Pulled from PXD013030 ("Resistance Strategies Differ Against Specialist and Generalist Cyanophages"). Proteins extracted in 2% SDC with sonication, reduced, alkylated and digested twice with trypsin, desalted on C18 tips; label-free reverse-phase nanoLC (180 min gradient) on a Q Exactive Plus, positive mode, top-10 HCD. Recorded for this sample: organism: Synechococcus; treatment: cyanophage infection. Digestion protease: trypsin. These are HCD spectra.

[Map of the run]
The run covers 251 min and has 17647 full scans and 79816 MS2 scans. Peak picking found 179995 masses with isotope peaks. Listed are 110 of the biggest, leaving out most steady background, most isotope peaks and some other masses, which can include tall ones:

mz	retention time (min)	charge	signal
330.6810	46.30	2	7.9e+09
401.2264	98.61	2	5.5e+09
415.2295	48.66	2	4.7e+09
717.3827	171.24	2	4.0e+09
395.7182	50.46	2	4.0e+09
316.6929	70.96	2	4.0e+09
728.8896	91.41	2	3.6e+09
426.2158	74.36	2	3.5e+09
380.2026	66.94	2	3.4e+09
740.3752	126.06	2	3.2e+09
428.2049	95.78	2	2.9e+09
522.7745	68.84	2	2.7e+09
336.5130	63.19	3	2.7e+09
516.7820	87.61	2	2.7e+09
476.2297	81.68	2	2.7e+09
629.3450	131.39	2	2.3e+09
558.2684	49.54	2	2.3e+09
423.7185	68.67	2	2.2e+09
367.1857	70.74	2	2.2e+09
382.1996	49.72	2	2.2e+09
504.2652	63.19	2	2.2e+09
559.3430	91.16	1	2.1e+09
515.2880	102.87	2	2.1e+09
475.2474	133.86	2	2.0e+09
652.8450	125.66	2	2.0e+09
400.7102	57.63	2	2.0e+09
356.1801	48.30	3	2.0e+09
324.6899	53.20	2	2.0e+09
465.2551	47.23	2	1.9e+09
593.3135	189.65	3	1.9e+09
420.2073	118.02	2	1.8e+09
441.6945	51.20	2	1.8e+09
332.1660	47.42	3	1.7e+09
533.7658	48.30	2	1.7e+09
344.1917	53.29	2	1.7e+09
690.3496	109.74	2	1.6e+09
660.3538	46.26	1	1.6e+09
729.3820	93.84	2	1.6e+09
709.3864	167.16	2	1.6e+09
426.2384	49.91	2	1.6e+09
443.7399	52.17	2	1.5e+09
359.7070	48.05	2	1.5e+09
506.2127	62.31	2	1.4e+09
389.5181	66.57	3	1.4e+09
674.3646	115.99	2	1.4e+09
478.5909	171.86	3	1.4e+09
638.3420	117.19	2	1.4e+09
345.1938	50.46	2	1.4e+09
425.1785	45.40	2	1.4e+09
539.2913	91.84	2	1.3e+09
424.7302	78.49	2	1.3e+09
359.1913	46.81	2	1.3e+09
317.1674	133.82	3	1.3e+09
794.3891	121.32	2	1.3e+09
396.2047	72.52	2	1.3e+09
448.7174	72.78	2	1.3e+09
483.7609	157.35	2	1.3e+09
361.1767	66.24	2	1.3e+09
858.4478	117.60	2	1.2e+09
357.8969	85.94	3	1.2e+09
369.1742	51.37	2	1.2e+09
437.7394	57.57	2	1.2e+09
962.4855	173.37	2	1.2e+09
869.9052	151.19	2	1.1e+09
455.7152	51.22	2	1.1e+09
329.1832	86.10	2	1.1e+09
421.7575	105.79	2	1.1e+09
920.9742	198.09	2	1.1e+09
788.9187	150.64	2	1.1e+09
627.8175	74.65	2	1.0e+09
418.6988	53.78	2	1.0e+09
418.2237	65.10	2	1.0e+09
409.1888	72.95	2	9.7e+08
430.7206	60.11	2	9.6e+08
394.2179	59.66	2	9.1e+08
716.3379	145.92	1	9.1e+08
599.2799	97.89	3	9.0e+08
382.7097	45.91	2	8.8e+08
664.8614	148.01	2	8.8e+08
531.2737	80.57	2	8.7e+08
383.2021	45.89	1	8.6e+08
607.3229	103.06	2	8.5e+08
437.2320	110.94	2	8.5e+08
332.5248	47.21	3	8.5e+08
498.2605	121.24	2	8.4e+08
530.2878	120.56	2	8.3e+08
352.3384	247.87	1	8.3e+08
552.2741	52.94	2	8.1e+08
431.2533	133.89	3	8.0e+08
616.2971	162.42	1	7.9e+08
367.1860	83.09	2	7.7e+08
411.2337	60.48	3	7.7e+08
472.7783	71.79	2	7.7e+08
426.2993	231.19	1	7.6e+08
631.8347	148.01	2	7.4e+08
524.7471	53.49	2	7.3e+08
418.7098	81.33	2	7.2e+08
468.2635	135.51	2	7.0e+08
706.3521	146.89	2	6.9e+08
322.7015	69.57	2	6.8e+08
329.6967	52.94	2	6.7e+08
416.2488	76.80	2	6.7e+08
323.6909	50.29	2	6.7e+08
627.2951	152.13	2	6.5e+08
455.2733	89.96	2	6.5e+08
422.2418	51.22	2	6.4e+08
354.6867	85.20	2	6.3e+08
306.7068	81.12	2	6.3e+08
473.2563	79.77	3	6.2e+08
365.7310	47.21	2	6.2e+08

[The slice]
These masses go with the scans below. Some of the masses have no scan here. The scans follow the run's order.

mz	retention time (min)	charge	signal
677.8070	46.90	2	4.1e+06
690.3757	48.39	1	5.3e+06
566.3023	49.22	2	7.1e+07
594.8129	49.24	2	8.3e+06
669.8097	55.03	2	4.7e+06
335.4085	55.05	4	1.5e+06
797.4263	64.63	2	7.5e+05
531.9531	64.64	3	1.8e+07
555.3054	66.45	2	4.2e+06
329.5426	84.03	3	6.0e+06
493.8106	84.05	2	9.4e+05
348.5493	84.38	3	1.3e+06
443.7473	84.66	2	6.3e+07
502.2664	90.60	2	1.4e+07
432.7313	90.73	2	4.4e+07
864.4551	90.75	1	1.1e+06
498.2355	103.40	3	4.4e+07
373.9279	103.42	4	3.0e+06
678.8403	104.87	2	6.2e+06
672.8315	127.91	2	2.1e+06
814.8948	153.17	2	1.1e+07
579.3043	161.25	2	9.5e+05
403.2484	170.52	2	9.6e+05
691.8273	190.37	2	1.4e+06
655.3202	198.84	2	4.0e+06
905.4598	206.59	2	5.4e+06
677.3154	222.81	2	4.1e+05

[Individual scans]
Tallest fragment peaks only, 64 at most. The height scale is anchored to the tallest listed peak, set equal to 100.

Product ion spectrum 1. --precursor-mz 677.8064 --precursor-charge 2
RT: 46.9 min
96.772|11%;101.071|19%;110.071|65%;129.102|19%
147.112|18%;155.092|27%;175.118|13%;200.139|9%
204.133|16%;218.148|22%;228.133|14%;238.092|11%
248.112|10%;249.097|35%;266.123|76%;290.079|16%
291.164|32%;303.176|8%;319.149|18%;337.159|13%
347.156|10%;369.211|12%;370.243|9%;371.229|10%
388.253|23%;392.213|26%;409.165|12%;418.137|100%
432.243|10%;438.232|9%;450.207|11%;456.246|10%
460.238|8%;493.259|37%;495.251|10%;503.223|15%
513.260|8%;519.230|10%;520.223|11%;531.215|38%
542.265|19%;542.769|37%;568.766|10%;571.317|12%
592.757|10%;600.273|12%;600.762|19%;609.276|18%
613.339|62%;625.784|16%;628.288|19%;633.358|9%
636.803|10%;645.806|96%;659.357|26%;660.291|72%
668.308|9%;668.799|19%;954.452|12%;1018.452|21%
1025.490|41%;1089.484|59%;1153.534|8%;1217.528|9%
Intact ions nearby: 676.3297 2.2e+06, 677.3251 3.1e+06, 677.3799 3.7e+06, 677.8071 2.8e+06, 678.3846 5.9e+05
Interpreted peaks: [(101.071, "imm Q"), (110.071, "imm H"), (175.118, "y1"), (248.112, "b2-H2O"), (249.097, "b2-NH3"), (266.123, "b2"), (303.176, "y3"), (319.149, "b3-H2O"), (337.159, "b3"), (600.273, "y12-H2O++"), (600.762, "y12-NH3++"), (609.276, "y12++"), (645.806, "precursor-CH4SO++"), (668.799, "precursor-H2O++"), (954.452, "y10-CH4SO"), (1018.452, "y10"), (1025.490, "y11-CH4SO"), (1089.484, "y11")]
Peptide: HQAGTM[Oxidation]AMAHAGR, 45% / HQAGTMAM[Oxidation]AHAGR, 40%

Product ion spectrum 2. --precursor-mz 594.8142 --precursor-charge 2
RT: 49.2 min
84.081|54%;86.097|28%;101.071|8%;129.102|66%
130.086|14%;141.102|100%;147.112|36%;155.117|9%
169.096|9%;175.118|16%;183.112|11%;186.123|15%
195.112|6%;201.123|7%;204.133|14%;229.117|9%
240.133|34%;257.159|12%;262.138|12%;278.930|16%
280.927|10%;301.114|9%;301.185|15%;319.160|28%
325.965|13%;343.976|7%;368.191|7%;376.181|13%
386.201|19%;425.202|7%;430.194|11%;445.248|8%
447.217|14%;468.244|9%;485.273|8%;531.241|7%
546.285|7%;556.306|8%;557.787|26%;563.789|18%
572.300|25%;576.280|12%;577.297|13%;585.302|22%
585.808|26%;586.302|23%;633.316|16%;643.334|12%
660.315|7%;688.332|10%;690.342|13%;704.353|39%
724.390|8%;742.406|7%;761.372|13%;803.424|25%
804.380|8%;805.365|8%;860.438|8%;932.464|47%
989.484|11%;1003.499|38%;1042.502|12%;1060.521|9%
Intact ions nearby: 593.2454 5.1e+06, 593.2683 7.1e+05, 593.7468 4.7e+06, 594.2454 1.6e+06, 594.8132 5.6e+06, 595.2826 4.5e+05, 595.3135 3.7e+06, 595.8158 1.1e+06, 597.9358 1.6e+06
Interpreted peaks: nothing assigned
Peptide: no reliable match

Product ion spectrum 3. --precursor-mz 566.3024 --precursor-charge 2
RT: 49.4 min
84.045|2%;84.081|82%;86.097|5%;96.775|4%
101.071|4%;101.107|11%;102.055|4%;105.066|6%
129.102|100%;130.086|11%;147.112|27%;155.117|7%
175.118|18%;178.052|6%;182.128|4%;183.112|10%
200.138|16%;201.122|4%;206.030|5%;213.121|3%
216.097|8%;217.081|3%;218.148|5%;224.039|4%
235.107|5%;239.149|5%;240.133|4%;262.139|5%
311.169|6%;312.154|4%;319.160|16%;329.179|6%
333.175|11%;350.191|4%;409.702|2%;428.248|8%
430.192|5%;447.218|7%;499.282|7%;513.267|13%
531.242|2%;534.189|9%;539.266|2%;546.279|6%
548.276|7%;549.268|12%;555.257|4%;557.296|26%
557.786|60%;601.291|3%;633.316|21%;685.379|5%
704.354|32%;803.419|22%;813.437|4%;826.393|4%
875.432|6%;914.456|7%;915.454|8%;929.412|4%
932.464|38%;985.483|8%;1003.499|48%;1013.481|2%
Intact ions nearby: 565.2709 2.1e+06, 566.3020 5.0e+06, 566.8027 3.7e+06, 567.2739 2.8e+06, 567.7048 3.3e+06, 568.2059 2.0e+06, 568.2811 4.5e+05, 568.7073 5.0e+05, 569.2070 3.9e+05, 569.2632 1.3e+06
Interpreted peaks: [(84.045, "imm Q-NH3"), (84.081, "imm K-NH3"), (86.097, "imm L/I"), (101.071, "imm Q"), (101.107, "a1"), (129.102, "y1-H2O"), (130.086, "y1-NH3"), (147.112, "y1"), (239.149, "b2-H2O"), (240.133, "b2-NH3"), (262.139, "y2"), (546.279, "y5"), (557.296, "precursor-H2O++"), (557.786, "precursor-NH3++"), (875.432, "y8"), (985.483, "b9"), (1003.499, "y9")]
Peptide: KQLDTLGNDK, 70% / none of these, 30%

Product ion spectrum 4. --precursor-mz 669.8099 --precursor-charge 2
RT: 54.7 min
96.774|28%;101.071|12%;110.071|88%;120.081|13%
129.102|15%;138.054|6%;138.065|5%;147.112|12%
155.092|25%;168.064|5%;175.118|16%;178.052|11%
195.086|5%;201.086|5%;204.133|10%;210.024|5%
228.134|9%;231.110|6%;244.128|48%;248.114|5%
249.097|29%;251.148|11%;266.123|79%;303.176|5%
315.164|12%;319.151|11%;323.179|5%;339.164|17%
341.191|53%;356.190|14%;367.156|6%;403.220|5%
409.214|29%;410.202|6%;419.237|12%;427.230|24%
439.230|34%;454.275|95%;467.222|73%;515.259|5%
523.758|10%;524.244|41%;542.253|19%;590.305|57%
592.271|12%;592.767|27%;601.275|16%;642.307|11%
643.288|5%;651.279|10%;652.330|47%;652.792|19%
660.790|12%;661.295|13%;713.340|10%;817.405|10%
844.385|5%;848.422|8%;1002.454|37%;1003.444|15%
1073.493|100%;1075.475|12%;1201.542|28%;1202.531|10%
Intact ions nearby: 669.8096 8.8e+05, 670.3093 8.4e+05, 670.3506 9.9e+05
Interpreted peaks: [(101.071, "imm Q"), (110.071, "imm H"), (175.118, "y1"), (248.114, "b2-H2O"), (249.097, "b2-NH3"), (266.123, "b2"), (303.176, "y3"), (319.151, "b3-H2O"), (592.271, "y12-H2O++"), (592.767, "y12-NH3++"), (601.275, "y12++"), (642.307, "y6"), (661.295, "precursor-NH3++"), (713.340, "y7"), (844.385, "y8"), (1002.454, "y10"), (1073.493, "y11"), (1201.542, "y12")]
Peptide: HQAGTMAMAHAGR, 99%

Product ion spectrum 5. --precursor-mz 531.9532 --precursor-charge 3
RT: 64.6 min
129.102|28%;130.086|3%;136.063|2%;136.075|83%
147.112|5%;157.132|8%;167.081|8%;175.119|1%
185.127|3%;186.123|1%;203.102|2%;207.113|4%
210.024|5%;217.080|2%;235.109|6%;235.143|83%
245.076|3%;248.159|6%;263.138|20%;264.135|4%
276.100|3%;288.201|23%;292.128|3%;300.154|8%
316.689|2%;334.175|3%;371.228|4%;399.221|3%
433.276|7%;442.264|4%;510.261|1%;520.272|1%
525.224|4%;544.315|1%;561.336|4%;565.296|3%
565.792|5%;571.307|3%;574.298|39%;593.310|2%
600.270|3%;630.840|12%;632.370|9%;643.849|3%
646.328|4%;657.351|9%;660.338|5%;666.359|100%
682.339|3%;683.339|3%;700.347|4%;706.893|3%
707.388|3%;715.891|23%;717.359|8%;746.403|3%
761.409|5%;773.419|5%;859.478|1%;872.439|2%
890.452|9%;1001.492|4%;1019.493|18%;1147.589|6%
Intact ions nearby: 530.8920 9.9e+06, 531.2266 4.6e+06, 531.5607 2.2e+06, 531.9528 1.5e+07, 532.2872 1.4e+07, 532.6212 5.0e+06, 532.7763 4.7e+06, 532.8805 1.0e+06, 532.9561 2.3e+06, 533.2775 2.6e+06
Interpreted peaks: [(129.102, "y1-H2O"), (130.086, "y1-NH3"), (136.075, "imm Y"), (147.112, "y1"), (157.132, "int. AI-CO"), (185.127, "int. AI"), (235.143, "a2"), (248.159, "y2"), (263.138, "b2"), (316.689, "y5++"), (334.175, "b3"), (371.228, "int. IKE"), (433.276, "y3"), (442.264, "int. AIKE"), (561.336, "y4"), (565.296, "y9-H2O++"), (574.298, "y9++"), (630.840, "y10++"), (632.370, "y5"), (657.351, "y11-H2O++"), (666.359, "y11++"), (706.893, "y12-H2O++"), (707.388, "y12-H2O++ iso1"), (715.891, "y12++"), (761.409, "y6"), (872.439, "y7-H2O"), (890.452, "y7"), (1001.492, "y8-H2O"), (1019.493, "y8"), (1147.589, "y9")]
Peptide: YVAIKEEEAQK[Carbamidomethyl]TK, 90%

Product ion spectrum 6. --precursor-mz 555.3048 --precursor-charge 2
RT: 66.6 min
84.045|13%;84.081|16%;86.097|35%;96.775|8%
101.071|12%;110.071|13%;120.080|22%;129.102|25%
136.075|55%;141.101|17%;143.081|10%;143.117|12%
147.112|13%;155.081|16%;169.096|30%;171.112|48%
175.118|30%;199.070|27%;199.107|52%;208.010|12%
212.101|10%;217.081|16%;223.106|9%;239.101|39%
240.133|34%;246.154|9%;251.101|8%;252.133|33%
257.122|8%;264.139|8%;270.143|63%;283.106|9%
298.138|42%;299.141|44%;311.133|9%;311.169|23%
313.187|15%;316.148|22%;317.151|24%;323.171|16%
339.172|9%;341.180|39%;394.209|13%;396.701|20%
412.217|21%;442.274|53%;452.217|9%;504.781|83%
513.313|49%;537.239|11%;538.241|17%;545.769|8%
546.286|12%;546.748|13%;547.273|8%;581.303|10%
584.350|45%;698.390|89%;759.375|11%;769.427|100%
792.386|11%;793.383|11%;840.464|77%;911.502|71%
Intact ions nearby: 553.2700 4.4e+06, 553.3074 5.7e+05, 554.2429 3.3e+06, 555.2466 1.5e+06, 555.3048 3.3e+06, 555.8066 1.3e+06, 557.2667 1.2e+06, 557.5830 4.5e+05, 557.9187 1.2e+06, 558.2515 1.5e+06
Interpreted peaks: [(141.101, "int. PA-CO"), (143.081, "int. AA"), (169.096, "int. PA"), (171.112, "a2"), (175.118, "y1"), (199.107, "b2"), (240.133, "int. PAA"), (246.154, "y2"), (252.133, "b3-H2O"), (257.122, "int. AAN"), (270.143, "b3"), (311.169, "int. PAAA"), (313.187, "a4"), (323.171, "b4-H2O"), (341.180, "b4"), (394.209, "b5-H2O"), (412.217, "b5"), (442.274, "y4"), (504.781, "y11++"), (513.313, "y5"), (584.350, "y6"), (698.390, "y7"), (769.427, "y8"), (840.464, "y9"), (911.502, "y10")]
Peptide: TPAAANAAPVAR, 99%

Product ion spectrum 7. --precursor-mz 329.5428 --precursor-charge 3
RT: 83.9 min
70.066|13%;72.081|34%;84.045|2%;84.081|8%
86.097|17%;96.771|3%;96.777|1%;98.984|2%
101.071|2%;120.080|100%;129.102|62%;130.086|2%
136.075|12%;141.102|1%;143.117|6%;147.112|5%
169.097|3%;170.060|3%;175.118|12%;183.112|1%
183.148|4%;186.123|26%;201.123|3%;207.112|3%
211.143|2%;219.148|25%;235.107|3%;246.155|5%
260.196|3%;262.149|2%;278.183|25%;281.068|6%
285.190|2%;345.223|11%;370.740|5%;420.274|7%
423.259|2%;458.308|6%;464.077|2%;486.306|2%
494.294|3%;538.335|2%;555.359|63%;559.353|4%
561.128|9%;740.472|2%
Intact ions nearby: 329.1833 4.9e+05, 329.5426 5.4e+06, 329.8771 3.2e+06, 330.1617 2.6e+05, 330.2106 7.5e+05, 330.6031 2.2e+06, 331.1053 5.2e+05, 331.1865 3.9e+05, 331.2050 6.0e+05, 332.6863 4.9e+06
Interpreted peaks: [(70.066, "imm P"), (72.081, "imm V"), (84.081, "imm K-NH3"), (86.097, "imm L/I"), (120.080, "imm F"), (175.118, "y1"), (183.148, "int. PL-CO"), (186.123, "int. GK"), (211.143, "int. PL"), (219.148, "a2"), (246.155, "y2"), (278.183, "y5++"), (285.190, "int. VGK"), (345.223, "y3"), (370.740, "y7++"), (420.274, "y8++"), (458.308, "y4"), (538.335, "y5-NH3"), (555.359, "y5"), (740.472, "y7")]
Peptide: FVGKPLVAR, 99%

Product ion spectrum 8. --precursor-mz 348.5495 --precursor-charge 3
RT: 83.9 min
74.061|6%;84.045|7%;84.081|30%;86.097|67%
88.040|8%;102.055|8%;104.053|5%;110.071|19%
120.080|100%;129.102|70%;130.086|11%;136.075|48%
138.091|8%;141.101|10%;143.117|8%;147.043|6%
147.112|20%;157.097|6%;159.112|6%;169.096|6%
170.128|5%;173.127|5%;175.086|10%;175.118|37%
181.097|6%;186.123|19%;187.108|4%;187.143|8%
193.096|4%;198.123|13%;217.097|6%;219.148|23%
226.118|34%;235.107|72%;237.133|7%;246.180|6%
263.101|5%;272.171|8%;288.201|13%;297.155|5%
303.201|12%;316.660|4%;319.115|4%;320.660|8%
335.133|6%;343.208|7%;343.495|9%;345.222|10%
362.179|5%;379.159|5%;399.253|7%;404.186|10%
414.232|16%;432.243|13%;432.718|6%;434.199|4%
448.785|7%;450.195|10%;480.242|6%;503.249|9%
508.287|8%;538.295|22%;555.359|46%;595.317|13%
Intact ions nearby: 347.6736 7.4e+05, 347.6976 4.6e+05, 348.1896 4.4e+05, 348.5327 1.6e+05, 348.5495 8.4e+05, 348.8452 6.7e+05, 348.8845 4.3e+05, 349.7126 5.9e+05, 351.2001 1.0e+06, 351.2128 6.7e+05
Against scan 7, this peptide measures about 57.02 Da heavier. Recurring here: scan 7's y1, y3 and y5. Shifted by that mass, divided by the ion's charge: scan 7's y7++ to 399.253, y8++ to 448.785.
Interpreted peaks: [(86.097, "imm L/I"), (120.080, "imm F"), (175.118, "y1"), (219.148, "a2"), (345.222, "y3"), (399.253, "y7++"), (448.785, "y8++"), (555.359, "y5")]
Peptide: FVGK[Carbamidomethyl]PLVAR, 70% / none of these, 30%

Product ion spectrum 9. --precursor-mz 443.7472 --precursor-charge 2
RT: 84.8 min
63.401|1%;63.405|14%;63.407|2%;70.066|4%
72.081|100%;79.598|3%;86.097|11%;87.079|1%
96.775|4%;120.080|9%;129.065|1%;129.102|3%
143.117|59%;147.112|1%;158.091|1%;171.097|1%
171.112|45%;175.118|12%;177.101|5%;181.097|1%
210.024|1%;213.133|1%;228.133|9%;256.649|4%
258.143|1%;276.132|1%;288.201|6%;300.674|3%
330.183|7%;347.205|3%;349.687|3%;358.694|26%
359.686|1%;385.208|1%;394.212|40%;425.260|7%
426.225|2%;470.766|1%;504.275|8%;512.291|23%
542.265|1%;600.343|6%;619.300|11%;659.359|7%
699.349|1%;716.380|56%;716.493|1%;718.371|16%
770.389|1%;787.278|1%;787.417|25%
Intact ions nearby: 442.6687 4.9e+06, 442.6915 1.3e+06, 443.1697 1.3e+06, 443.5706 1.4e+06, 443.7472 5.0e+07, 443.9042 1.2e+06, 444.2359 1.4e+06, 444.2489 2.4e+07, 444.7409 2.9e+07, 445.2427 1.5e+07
Interpreted peaks: [(72.081, "imm V"), (86.097, "imm L/I"), (120.080, "imm F"), (129.065, "int. AG"), (143.117, "a2"), (158.091, "y1-NH3"), (171.112, "b2"), (175.118, "y1"), (228.133, "b3"), (256.649, "y4++"), (276.132, "int. AGF"), (288.201, "y2"), (330.183, "y5++"), (349.687, "y6-H2O++"), (358.694, "y6++"), (385.208, "y7-H2O++"), (394.212, "y7++"), (425.260, "y3"), (512.291, "y4"), (659.359, "y5"), (699.349, "y6-NH3"), (716.380, "y6"), (770.389, "y7-NH3"), (787.417, "y7")]
Peptide: VAGFSHLR, 99%

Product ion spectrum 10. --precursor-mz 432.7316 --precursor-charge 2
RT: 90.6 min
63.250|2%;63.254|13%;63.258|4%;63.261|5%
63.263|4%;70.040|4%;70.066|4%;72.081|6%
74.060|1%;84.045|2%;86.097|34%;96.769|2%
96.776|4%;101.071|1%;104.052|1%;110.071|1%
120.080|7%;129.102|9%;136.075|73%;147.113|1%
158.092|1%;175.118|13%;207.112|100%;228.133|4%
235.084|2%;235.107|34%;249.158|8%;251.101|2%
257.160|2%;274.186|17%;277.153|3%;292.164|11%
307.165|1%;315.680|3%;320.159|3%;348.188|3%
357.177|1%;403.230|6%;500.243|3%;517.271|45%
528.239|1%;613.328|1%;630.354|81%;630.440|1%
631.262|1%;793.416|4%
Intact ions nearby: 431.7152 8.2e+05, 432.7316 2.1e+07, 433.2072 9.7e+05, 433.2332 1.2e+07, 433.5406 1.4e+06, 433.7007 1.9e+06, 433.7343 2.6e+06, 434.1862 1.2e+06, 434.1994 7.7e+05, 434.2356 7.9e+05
Interpreted peaks: [(72.081, "imm V"), (84.045, "imm E-H2O"), (86.097, "imm L/I"), (136.075, "imm Y"), (158.092, "y1-NH3"), (175.118, "y1"), (207.112, "a2"), (228.133, "int. LN"), (235.107, "b2"), (249.158, "int. YL-CO"), (257.160, "y2-NH3"), (274.186, "y2"), (277.153, "int. YL"), (307.165, "y5-NH3++"), (315.680, "y5++"), (348.188, "b3"), (357.177, "int. LNE"), (403.230, "y3"), (500.243, "y4-NH3"), (517.271, "y4"), (613.328, "y5-NH3"), (630.354, "y5"), (793.416, "y6")]
Peptide: AYLNEVR, 99%

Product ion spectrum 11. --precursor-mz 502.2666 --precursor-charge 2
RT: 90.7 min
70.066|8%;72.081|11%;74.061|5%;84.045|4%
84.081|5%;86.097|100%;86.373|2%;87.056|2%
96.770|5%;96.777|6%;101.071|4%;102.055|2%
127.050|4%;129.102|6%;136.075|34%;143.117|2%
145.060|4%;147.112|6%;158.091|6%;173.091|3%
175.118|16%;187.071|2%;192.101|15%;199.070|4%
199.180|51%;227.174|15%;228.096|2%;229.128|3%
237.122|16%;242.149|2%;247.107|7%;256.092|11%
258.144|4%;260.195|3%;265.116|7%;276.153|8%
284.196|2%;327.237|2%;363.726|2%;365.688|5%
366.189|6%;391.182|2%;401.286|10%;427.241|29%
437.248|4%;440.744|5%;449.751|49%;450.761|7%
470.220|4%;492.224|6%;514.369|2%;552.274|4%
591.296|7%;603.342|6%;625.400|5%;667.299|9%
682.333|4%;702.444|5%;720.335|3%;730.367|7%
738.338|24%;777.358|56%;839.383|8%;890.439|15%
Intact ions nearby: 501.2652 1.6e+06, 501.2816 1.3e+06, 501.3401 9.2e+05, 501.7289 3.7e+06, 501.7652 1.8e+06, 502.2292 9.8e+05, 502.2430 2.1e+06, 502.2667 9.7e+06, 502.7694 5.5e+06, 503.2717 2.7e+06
Interpreted peaks: [(72.081, "imm V"), (74.061, "imm T"), (84.045, "imm E-H2O"), (84.081, "imm K-NH3"), (86.097, "imm L/I"), (102.055, "imm E"), (129.102, "y1-H2O"), (147.112, "y1"), (187.071, "int. GE"), (199.180, "a2"), (227.174, "b2"), (258.144, "y2-H2O"), (276.153, "y2"), (284.196, "b3"), (391.182, "y3"), (492.224, "y4"), (591.296, "y5"), (720.335, "y6"), (777.358, "y7"), (890.439, "y8")]
Peptide: ILGEVTDEK, 99%

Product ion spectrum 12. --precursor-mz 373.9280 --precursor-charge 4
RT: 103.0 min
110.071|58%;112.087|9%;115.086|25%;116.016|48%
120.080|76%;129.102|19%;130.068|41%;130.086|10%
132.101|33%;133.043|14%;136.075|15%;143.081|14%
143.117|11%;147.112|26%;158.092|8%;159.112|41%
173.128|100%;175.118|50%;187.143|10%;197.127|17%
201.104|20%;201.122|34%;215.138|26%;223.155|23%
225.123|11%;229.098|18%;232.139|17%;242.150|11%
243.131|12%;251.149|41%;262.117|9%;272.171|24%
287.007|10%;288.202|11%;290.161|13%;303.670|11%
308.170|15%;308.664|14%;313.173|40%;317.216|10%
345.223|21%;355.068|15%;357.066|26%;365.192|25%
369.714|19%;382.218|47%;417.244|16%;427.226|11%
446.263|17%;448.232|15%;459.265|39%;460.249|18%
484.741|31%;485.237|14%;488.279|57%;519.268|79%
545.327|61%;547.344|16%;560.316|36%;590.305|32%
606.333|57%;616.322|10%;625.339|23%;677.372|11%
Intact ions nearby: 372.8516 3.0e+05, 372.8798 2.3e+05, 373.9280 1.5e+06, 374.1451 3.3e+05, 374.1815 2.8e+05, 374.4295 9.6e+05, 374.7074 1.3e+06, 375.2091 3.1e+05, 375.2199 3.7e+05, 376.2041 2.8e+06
Interpreted peaks: [(110.071, "imm H"), (112.087, "imm R-NH3"), (133.043, "imm C(cam)"), (158.092, "y1-NH3"), (175.118, "y1"), (223.155, "a2"), (251.149, "b2"), (290.161, "b3-H2O"), (308.170, "b3"), (313.173, "y5++"), (365.192, "b4"), (369.714, "y6++"), (417.244, "y3"), (427.226, "y7++"), (484.741, "y8++"), (488.279, "y4"), (625.339, "y5")]
Peptide: HIGGC[Carbamidomethyl]DDLHALER, 99%

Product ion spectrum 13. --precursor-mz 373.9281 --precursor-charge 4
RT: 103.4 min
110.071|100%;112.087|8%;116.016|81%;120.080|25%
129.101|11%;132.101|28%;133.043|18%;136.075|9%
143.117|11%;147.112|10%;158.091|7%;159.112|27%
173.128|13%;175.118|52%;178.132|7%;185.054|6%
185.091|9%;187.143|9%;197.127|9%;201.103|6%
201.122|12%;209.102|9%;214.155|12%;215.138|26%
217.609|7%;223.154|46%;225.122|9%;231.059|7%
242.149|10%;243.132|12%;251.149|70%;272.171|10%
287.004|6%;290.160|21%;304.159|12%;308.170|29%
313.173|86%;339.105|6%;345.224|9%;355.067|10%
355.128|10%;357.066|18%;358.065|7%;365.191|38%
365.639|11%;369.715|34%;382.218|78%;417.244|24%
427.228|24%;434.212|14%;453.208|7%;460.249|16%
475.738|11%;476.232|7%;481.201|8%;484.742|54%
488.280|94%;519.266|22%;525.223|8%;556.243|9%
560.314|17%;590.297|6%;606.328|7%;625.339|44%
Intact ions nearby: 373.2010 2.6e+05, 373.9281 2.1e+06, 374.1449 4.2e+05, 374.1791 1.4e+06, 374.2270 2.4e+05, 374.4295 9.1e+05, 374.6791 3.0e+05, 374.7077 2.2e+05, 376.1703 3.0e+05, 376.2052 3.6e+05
Same precursor as scan 12 and at about the same time. Recurring here: that scan's y1, y3, y4, y5, y5++, y6++, y7++ and y8++.
Interpreted peaks: [(110.071, "imm H"), (112.087, "imm R-NH3"), (133.043, "imm C(cam)"), (158.091, "y1-NH3"), (175.118, "y1"), (209.102, "int. HA"), (215.138, "int. LE-CO"), (223.154, "a2"), (225.122, "int. LE-H2O"), (231.059, "int. DD"), (243.132, "int. LE"), (251.149, "b2"), (290.160, "b3-H2O"), (304.159, "y2"), (308.170, "b3"), (313.173, "y5++"), (365.191, "b4"), (369.715, "y6++"), (417.244, "y3"), (427.228, "y7++"), (475.738, "y8-H2O++"), (476.232, "y8-NH3++"), (481.201, "int. DDLH"), (484.742, "y8++"), (488.280, "y4"), (525.223, "b5"), (556.243, "y9-NH3++"), (625.339, "y5")]
Peptide: HIGGC[Carbamidomethyl]DDLHALER, 99%

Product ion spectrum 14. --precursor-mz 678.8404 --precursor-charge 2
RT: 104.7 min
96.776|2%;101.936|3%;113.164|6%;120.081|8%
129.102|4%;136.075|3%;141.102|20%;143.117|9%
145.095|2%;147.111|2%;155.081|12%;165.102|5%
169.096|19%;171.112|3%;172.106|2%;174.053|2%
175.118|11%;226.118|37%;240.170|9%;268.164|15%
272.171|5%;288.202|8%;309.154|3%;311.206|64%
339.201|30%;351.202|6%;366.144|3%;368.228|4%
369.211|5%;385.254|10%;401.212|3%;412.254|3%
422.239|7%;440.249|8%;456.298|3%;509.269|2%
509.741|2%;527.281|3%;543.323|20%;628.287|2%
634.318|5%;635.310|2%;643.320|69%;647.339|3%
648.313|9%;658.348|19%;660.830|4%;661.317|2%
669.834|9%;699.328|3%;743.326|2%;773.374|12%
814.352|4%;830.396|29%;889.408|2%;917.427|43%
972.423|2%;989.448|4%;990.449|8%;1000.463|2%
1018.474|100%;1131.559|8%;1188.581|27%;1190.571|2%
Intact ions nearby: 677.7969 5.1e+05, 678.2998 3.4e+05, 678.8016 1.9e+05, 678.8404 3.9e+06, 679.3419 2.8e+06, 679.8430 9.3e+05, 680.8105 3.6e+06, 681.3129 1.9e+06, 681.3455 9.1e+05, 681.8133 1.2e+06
Interpreted peaks: [(141.102, "a2"), (143.117, "int. GI-CO"), (155.081, "int. PG"), (169.096, "b2"), (171.112, "int. GI"), (175.118, "y1"), (226.118, "b3"), (268.164, "int. PGI"), (288.202, "y2"), (311.206, "a4"), (339.201, "b4"), (368.228, "y3-NH3"), (369.211, "int. PGIT"), (385.254, "y3"), (412.254, "a5"), (422.239, "b5-H2O"), (440.249, "b5"), (509.269, "b6-H2O"), (509.741, "y10++"), (527.281, "b6"), (543.323, "y5"), (634.318, "y13-H2O++"), (643.320, "y13++"), (658.348, "y6"), (669.834, "precursor-H2O++"), (699.328, "b8"), (773.374, "y7"), (814.352, "b9"), (830.396, "y8"), (917.427, "y9"), (972.423, "b11"), (1000.463, "y10-H2O"), (1018.474, "y10"), (1131.559, "y11"), (1188.581, "y12")]
Peptide: APGITSGN[Deamidated]DSAPLR, 99%

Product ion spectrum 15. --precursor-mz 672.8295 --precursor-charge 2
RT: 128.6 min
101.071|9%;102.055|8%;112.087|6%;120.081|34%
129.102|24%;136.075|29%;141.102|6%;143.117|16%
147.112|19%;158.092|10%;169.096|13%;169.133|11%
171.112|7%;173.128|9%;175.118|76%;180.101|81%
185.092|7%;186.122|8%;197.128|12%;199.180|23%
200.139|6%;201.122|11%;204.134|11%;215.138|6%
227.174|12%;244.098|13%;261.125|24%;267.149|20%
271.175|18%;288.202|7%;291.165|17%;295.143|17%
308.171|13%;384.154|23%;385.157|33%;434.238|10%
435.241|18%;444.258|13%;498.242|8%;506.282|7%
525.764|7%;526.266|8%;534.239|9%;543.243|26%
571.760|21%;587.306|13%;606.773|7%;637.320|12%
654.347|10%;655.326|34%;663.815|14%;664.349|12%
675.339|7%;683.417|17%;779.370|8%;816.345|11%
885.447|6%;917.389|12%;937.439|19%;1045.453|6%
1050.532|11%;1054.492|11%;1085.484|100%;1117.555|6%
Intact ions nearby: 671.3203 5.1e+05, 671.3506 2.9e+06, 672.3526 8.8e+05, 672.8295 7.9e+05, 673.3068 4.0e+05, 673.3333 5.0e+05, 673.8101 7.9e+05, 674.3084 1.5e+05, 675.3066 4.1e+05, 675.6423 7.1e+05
Interpreted peaks: [(101.071, "imm Q"), (102.055, "imm E"), (112.087, "imm R-NH3"), (129.102, "y1-H2O"), (147.112, "y1"), (186.122, "y2-H2O"), (204.134, "y2"), (291.165, "y3"), (295.143, "y6-H2O++"), (663.815, "precursor-H2O++"), (1054.492, "b9")]
Peptide: [Gln->pyro-Glu]-QRDELLC[Carbamidomethyl]GVSGK, 90%

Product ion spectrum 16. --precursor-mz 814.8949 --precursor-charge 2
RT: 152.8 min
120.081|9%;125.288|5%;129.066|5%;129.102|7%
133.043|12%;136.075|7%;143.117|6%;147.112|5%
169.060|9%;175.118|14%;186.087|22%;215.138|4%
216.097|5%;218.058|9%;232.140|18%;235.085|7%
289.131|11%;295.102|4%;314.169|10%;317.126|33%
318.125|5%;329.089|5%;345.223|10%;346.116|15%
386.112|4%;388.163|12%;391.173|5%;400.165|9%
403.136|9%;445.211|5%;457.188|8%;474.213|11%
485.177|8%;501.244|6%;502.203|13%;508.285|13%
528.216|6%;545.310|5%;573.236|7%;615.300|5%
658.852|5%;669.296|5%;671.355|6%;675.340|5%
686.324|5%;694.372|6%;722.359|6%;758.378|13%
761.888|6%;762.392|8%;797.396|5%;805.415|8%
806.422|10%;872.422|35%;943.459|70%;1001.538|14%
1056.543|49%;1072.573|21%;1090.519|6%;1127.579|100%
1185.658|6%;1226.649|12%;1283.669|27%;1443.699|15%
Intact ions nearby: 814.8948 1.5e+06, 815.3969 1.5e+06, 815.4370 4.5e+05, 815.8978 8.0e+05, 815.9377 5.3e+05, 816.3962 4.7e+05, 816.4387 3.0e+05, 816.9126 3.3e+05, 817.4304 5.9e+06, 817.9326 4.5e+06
Interpreted peaks: [(133.043, "imm C(cam)"), (136.075, "imm Y"), (169.060, "b2-NH3"), (175.118, "y1"), (186.087, "b2"), (218.058, "int. C[Carbamidomethyl]G"), (232.140, "y2"), (317.126, "int. C[Carbamidomethyl]GV"), (318.125, "a3"), (329.089, "b3-NH3"), (345.223, "y3"), (346.116, "b3"), (386.112, "b4-NH3"), (388.163, "int. C[Carbamidomethyl]GVA"), (403.136, "b4"), (474.213, "a5"), (485.177, "b5-NH3"), (502.203, "b5"), (508.285, "y4"), (669.296, "b7-NH3"), (671.355, "y5"), (686.324, "b7"), (722.359, "y13++"), (758.378, "y6"), (872.422, "y7"), (943.459, "y8"), (1056.543, "y9"), (1127.579, "y10"), (1226.649, "y11"), (1283.669, "y12"), (1443.699, "y13")]
Peptide: GQC[Carbamidomethyl]GVALANSYYLGR, 99%

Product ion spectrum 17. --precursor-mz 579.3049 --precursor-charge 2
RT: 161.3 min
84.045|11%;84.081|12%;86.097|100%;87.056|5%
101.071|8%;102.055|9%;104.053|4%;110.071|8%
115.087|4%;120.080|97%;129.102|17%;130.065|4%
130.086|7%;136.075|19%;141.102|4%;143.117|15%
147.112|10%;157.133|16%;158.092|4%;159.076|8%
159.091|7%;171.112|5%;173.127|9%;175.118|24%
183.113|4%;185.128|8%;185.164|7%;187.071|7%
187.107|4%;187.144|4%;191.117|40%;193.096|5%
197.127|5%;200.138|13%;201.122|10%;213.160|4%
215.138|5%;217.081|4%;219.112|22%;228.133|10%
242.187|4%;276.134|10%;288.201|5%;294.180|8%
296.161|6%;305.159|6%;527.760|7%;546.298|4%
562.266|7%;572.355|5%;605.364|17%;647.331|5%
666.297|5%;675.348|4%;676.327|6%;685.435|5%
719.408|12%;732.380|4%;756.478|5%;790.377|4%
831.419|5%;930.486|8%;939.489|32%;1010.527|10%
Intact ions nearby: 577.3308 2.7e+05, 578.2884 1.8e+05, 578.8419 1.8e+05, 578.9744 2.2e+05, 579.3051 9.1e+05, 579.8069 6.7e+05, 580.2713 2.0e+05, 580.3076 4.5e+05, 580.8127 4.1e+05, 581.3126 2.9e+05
Interpreted peaks: [(84.081, "imm K-NH3"), (86.097, "imm L/I"), (87.056, "imm N"), (120.080, "imm F"), (129.102, "y1-H2O"), (130.086, "y1-NH3"), (136.075, "imm Y"), (147.112, "y1"), (187.144, "int. TL-CO"), (191.117, "a2"), (197.127, "int. TL-H2O"), (215.138, "int. TL"), (219.112, "b2"), (276.134, "b3"), (294.180, "y2"), (605.364, "y5"), (719.408, "y6"), (939.489, "y8"), (1010.527, "y9")]
Peptide: FAGYNPTLFK, 99%

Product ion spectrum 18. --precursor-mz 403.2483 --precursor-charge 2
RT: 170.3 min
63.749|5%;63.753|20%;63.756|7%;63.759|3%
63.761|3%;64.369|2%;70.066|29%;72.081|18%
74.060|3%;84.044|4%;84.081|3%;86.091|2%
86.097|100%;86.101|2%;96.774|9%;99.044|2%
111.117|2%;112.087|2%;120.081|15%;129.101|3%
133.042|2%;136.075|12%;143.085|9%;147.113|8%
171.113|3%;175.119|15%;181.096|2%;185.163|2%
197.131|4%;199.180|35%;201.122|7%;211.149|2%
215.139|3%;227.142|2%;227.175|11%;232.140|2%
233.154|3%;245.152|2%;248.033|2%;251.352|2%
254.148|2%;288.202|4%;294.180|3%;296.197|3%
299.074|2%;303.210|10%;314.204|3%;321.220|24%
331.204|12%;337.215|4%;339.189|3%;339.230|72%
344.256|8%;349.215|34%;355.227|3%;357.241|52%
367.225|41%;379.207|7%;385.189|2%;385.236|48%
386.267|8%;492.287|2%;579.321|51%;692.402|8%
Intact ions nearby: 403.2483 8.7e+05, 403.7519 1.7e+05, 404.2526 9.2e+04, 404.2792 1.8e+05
Interpreted peaks: [(86.097, "imm L/I"), (112.087, "imm R-NH3"), (120.081, "imm F"), (175.119, "y1"), (199.180, "a2"), (227.175, "b2"), (232.140, "y2"), (296.197, "b3-H2O"), (314.204, "b3"), (379.207, "y3"), (492.287, "y4"), (579.321, "y5"), (692.402, "y6")]
Peptide: LLSIFGR, 99%

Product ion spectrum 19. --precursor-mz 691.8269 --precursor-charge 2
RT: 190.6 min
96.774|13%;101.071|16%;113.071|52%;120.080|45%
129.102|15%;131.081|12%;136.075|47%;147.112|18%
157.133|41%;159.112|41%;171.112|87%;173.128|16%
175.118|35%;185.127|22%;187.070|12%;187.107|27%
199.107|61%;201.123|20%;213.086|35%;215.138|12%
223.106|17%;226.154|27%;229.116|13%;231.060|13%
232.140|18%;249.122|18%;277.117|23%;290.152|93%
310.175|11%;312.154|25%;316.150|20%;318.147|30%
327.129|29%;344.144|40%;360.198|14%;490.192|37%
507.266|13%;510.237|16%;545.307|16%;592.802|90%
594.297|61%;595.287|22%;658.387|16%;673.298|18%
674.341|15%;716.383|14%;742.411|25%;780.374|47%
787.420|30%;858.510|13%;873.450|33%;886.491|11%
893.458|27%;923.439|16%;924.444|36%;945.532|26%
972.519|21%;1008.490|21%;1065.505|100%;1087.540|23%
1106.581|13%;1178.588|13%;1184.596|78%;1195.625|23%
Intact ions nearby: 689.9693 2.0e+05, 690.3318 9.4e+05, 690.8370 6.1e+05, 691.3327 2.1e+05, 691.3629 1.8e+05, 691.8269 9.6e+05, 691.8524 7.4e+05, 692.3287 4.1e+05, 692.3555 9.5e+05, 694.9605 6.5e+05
Interpreted peaks: [(101.071, "imm Q"), (120.080, "imm F"), (175.118, "y1"), (232.140, "y2"), (290.152, "a2"), (318.147, "b2"), (360.198, "y3"), (490.192, "b4"), (507.266, "y4"), (594.297, "y5"), (780.374, "y6"), (893.458, "y7"), (1008.490, "y8"), (1065.505, "y9"), (1178.588, "y10")]
Peptide: [Carbamidomethyl]-M[Oxidation]LGDLWSFQGR, 90%

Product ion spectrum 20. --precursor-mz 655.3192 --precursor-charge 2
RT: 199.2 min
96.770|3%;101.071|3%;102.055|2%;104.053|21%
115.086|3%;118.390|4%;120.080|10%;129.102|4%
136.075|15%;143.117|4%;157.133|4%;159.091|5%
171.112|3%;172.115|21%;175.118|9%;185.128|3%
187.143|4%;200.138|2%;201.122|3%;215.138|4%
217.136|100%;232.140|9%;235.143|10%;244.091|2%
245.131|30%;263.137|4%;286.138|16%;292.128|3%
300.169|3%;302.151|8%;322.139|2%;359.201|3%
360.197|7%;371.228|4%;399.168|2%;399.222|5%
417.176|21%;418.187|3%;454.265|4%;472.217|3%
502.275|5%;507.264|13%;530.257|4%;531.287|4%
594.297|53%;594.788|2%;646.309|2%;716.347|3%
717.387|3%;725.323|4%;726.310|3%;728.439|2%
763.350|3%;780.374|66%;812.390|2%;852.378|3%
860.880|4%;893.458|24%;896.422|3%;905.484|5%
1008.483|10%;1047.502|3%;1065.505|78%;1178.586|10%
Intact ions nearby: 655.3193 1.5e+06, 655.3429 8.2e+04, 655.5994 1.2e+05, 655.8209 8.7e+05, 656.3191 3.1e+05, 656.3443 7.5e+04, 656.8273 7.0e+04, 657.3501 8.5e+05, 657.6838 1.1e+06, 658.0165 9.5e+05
Relative to scan 19, the neutral mass is about 73.02 Da lighter. Recurring here: that scan's y3, y4, y5, y6, y7, y8, y9 and y10. Moved by the same mass: that scan's b2 to 245.131, b4 to 417.176.
Interpreted peaks: [(101.071, "imm Q"), (104.053, "imm M"), (120.080, "imm F"), (143.117, "int. LG-CO"), (159.091, "imm W"), (171.112, "int. LG"), (175.118, "y1"), (217.136, "a2"), (232.140, "y2"), (245.131, "b2"), (286.138, "int. LGD"), (300.169, "int. LW"), (302.151, "b3"), (360.197, "y3"), (399.168, "b4-H2O"), (399.222, "int. LGDL"), (417.176, "b4"), (472.217, "int. GDLW"), (507.264, "y4"), (530.257, "b5"), (594.297, "y5"), (646.309, "precursor-H2O++"), (716.347, "b6"), (763.350, "y6-NH3"), (780.374, "y6"), (893.458, "y7"), (1008.483, "y8"), (1047.502, "y9-H2O"), (1065.505, "y9"), (1178.586, "y10")]
Peptide: MLGDLWSFQGR, 99%

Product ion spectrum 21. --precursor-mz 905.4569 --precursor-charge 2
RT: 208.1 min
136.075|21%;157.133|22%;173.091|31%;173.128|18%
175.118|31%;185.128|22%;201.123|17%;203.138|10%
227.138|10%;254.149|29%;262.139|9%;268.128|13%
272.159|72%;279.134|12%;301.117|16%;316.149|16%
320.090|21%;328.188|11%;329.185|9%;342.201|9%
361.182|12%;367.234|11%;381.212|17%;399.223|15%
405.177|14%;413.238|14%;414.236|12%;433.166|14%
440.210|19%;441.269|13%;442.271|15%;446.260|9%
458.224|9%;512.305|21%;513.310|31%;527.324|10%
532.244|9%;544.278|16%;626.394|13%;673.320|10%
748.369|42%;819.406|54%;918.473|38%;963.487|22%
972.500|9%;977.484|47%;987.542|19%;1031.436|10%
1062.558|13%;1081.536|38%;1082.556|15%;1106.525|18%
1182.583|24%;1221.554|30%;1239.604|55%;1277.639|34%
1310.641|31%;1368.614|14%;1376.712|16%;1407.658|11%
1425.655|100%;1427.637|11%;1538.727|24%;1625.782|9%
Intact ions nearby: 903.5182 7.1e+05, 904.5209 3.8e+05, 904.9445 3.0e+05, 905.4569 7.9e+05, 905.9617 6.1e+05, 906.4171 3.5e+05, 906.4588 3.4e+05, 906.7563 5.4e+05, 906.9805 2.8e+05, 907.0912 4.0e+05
Interpreted peaks: [(175.118, "y1"), (320.090, "b3"), (532.244, "b5"), (963.487, "y8"), (1062.558, "y9"), (1277.639, "y11"), (1376.712, "y12")]
Peptide: DM[Oxidation]GLVSQVFDQDVLAR picked at isotope +1, 55% / none of these, 45%

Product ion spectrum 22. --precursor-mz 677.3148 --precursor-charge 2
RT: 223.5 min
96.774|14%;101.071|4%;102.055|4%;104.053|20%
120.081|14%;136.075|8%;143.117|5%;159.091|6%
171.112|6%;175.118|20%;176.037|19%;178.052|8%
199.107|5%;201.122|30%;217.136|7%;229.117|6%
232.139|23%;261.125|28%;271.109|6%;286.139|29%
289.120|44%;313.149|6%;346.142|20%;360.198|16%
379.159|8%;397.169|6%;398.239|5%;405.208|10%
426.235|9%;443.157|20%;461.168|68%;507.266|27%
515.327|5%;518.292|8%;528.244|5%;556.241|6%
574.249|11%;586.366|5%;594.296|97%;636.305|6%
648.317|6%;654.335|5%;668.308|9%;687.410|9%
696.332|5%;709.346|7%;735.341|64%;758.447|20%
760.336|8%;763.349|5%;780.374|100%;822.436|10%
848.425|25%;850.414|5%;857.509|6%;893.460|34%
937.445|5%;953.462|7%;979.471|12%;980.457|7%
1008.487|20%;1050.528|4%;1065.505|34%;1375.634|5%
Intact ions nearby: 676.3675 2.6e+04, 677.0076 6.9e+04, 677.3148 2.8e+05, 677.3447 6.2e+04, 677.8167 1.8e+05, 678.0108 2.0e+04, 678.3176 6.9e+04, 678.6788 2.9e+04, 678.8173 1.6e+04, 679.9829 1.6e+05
Relative to scan 19, this peptide measures about 29.02 Da lighter. Shared peaks include that scan's y2, y3, y4, y5, y6, y7, y8 and y9. Moved by the same mass: scan 19's b2 to 289.120, b4 to 461.168.
Interpreted peaks: [(101.071, "imm Q"), (104.053, "imm M"), (120.081, "imm F"), (143.117, "int. LG-CO"), (159.091, "imm W"), (171.112, "int. LG"), (175.118, "y1"), (176.037, "b1"), (201.122, "int. DL-CO"), (229.117, "int. DL"), (232.139, "y2"), (261.125, "a2"), (271.109, "b2-H2O"), (286.139, "int. LGD"), (289.120, "b2"), (346.142, "b3"), (360.198, "y3"), (397.169, "b4-CH4SO"), (443.157, "b4-H2O"), (461.168, "b4"), (507.266, "y4"), (556.241, "b5-H2O"), (574.249, "b5"), (594.296, "y5"), (668.308, "precursor-H2O++"), (696.332, "b6-CH4SO"), (760.336, "b6"), (763.349, "y6-NH3"), (780.374, "y6"), (893.460, "y7"), (1008.487, "y8"), (1065.505, "y9")]
Peptide: [Formyl]-M[Oxidation]LGDLWSFQGR, 90%

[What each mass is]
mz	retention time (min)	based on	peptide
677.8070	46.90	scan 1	HQAGTM[Oxidation]AMAHAGR (site uncertain)
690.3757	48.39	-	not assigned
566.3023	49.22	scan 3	KQLDTLGNDK (uncertain)
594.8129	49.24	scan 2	not assigned
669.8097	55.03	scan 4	HQAGTMAMAHAGR
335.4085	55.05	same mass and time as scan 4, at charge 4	HQAGTMAMAHAGR
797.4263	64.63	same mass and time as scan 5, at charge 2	YVAIKEEEAQK[Carbamidomethyl]TK
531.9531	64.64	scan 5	YVAIKEEEAQK[Carbamidomethyl]TK
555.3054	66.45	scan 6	TPAAANAAPVAR
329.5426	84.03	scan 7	FVGKPLVAR
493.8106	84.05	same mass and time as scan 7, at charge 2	FVGKPLVAR
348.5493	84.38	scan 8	FVGK[Carbamidomethyl]PLVAR (uncertain)
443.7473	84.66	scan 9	VAGFSHLR
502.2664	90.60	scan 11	ILGEVTDEK
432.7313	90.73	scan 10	AYLNEVR
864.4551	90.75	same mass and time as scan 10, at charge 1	AYLNEVR
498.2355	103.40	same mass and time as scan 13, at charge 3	HIGGC[Carbamidomethyl]DDLHALER
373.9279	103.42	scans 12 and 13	HIGGC[Carbamidomethyl]DDLHALER
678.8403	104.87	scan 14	APGITSGN[Deamidated]DSAPLR
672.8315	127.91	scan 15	[Gln->pyro-Glu]-QRDELLC[Carbamidomethyl]GVSGK
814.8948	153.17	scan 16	GQC[Carbamidomethyl]GVALANSYYLGR
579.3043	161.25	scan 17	FAGYNPTLFK
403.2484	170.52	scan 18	LLSIFGR
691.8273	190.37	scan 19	[Carbamidomethyl]-M[Oxidation]LGDLWSFQGR
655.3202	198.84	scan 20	MLGDLWSFQGR
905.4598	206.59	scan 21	DM[Oxidation]GLVSQVFDQDVLAR picked at isotope +1 (uncertain)
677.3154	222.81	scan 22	[Formyl]-M[Oxidation]LGDLWSFQGR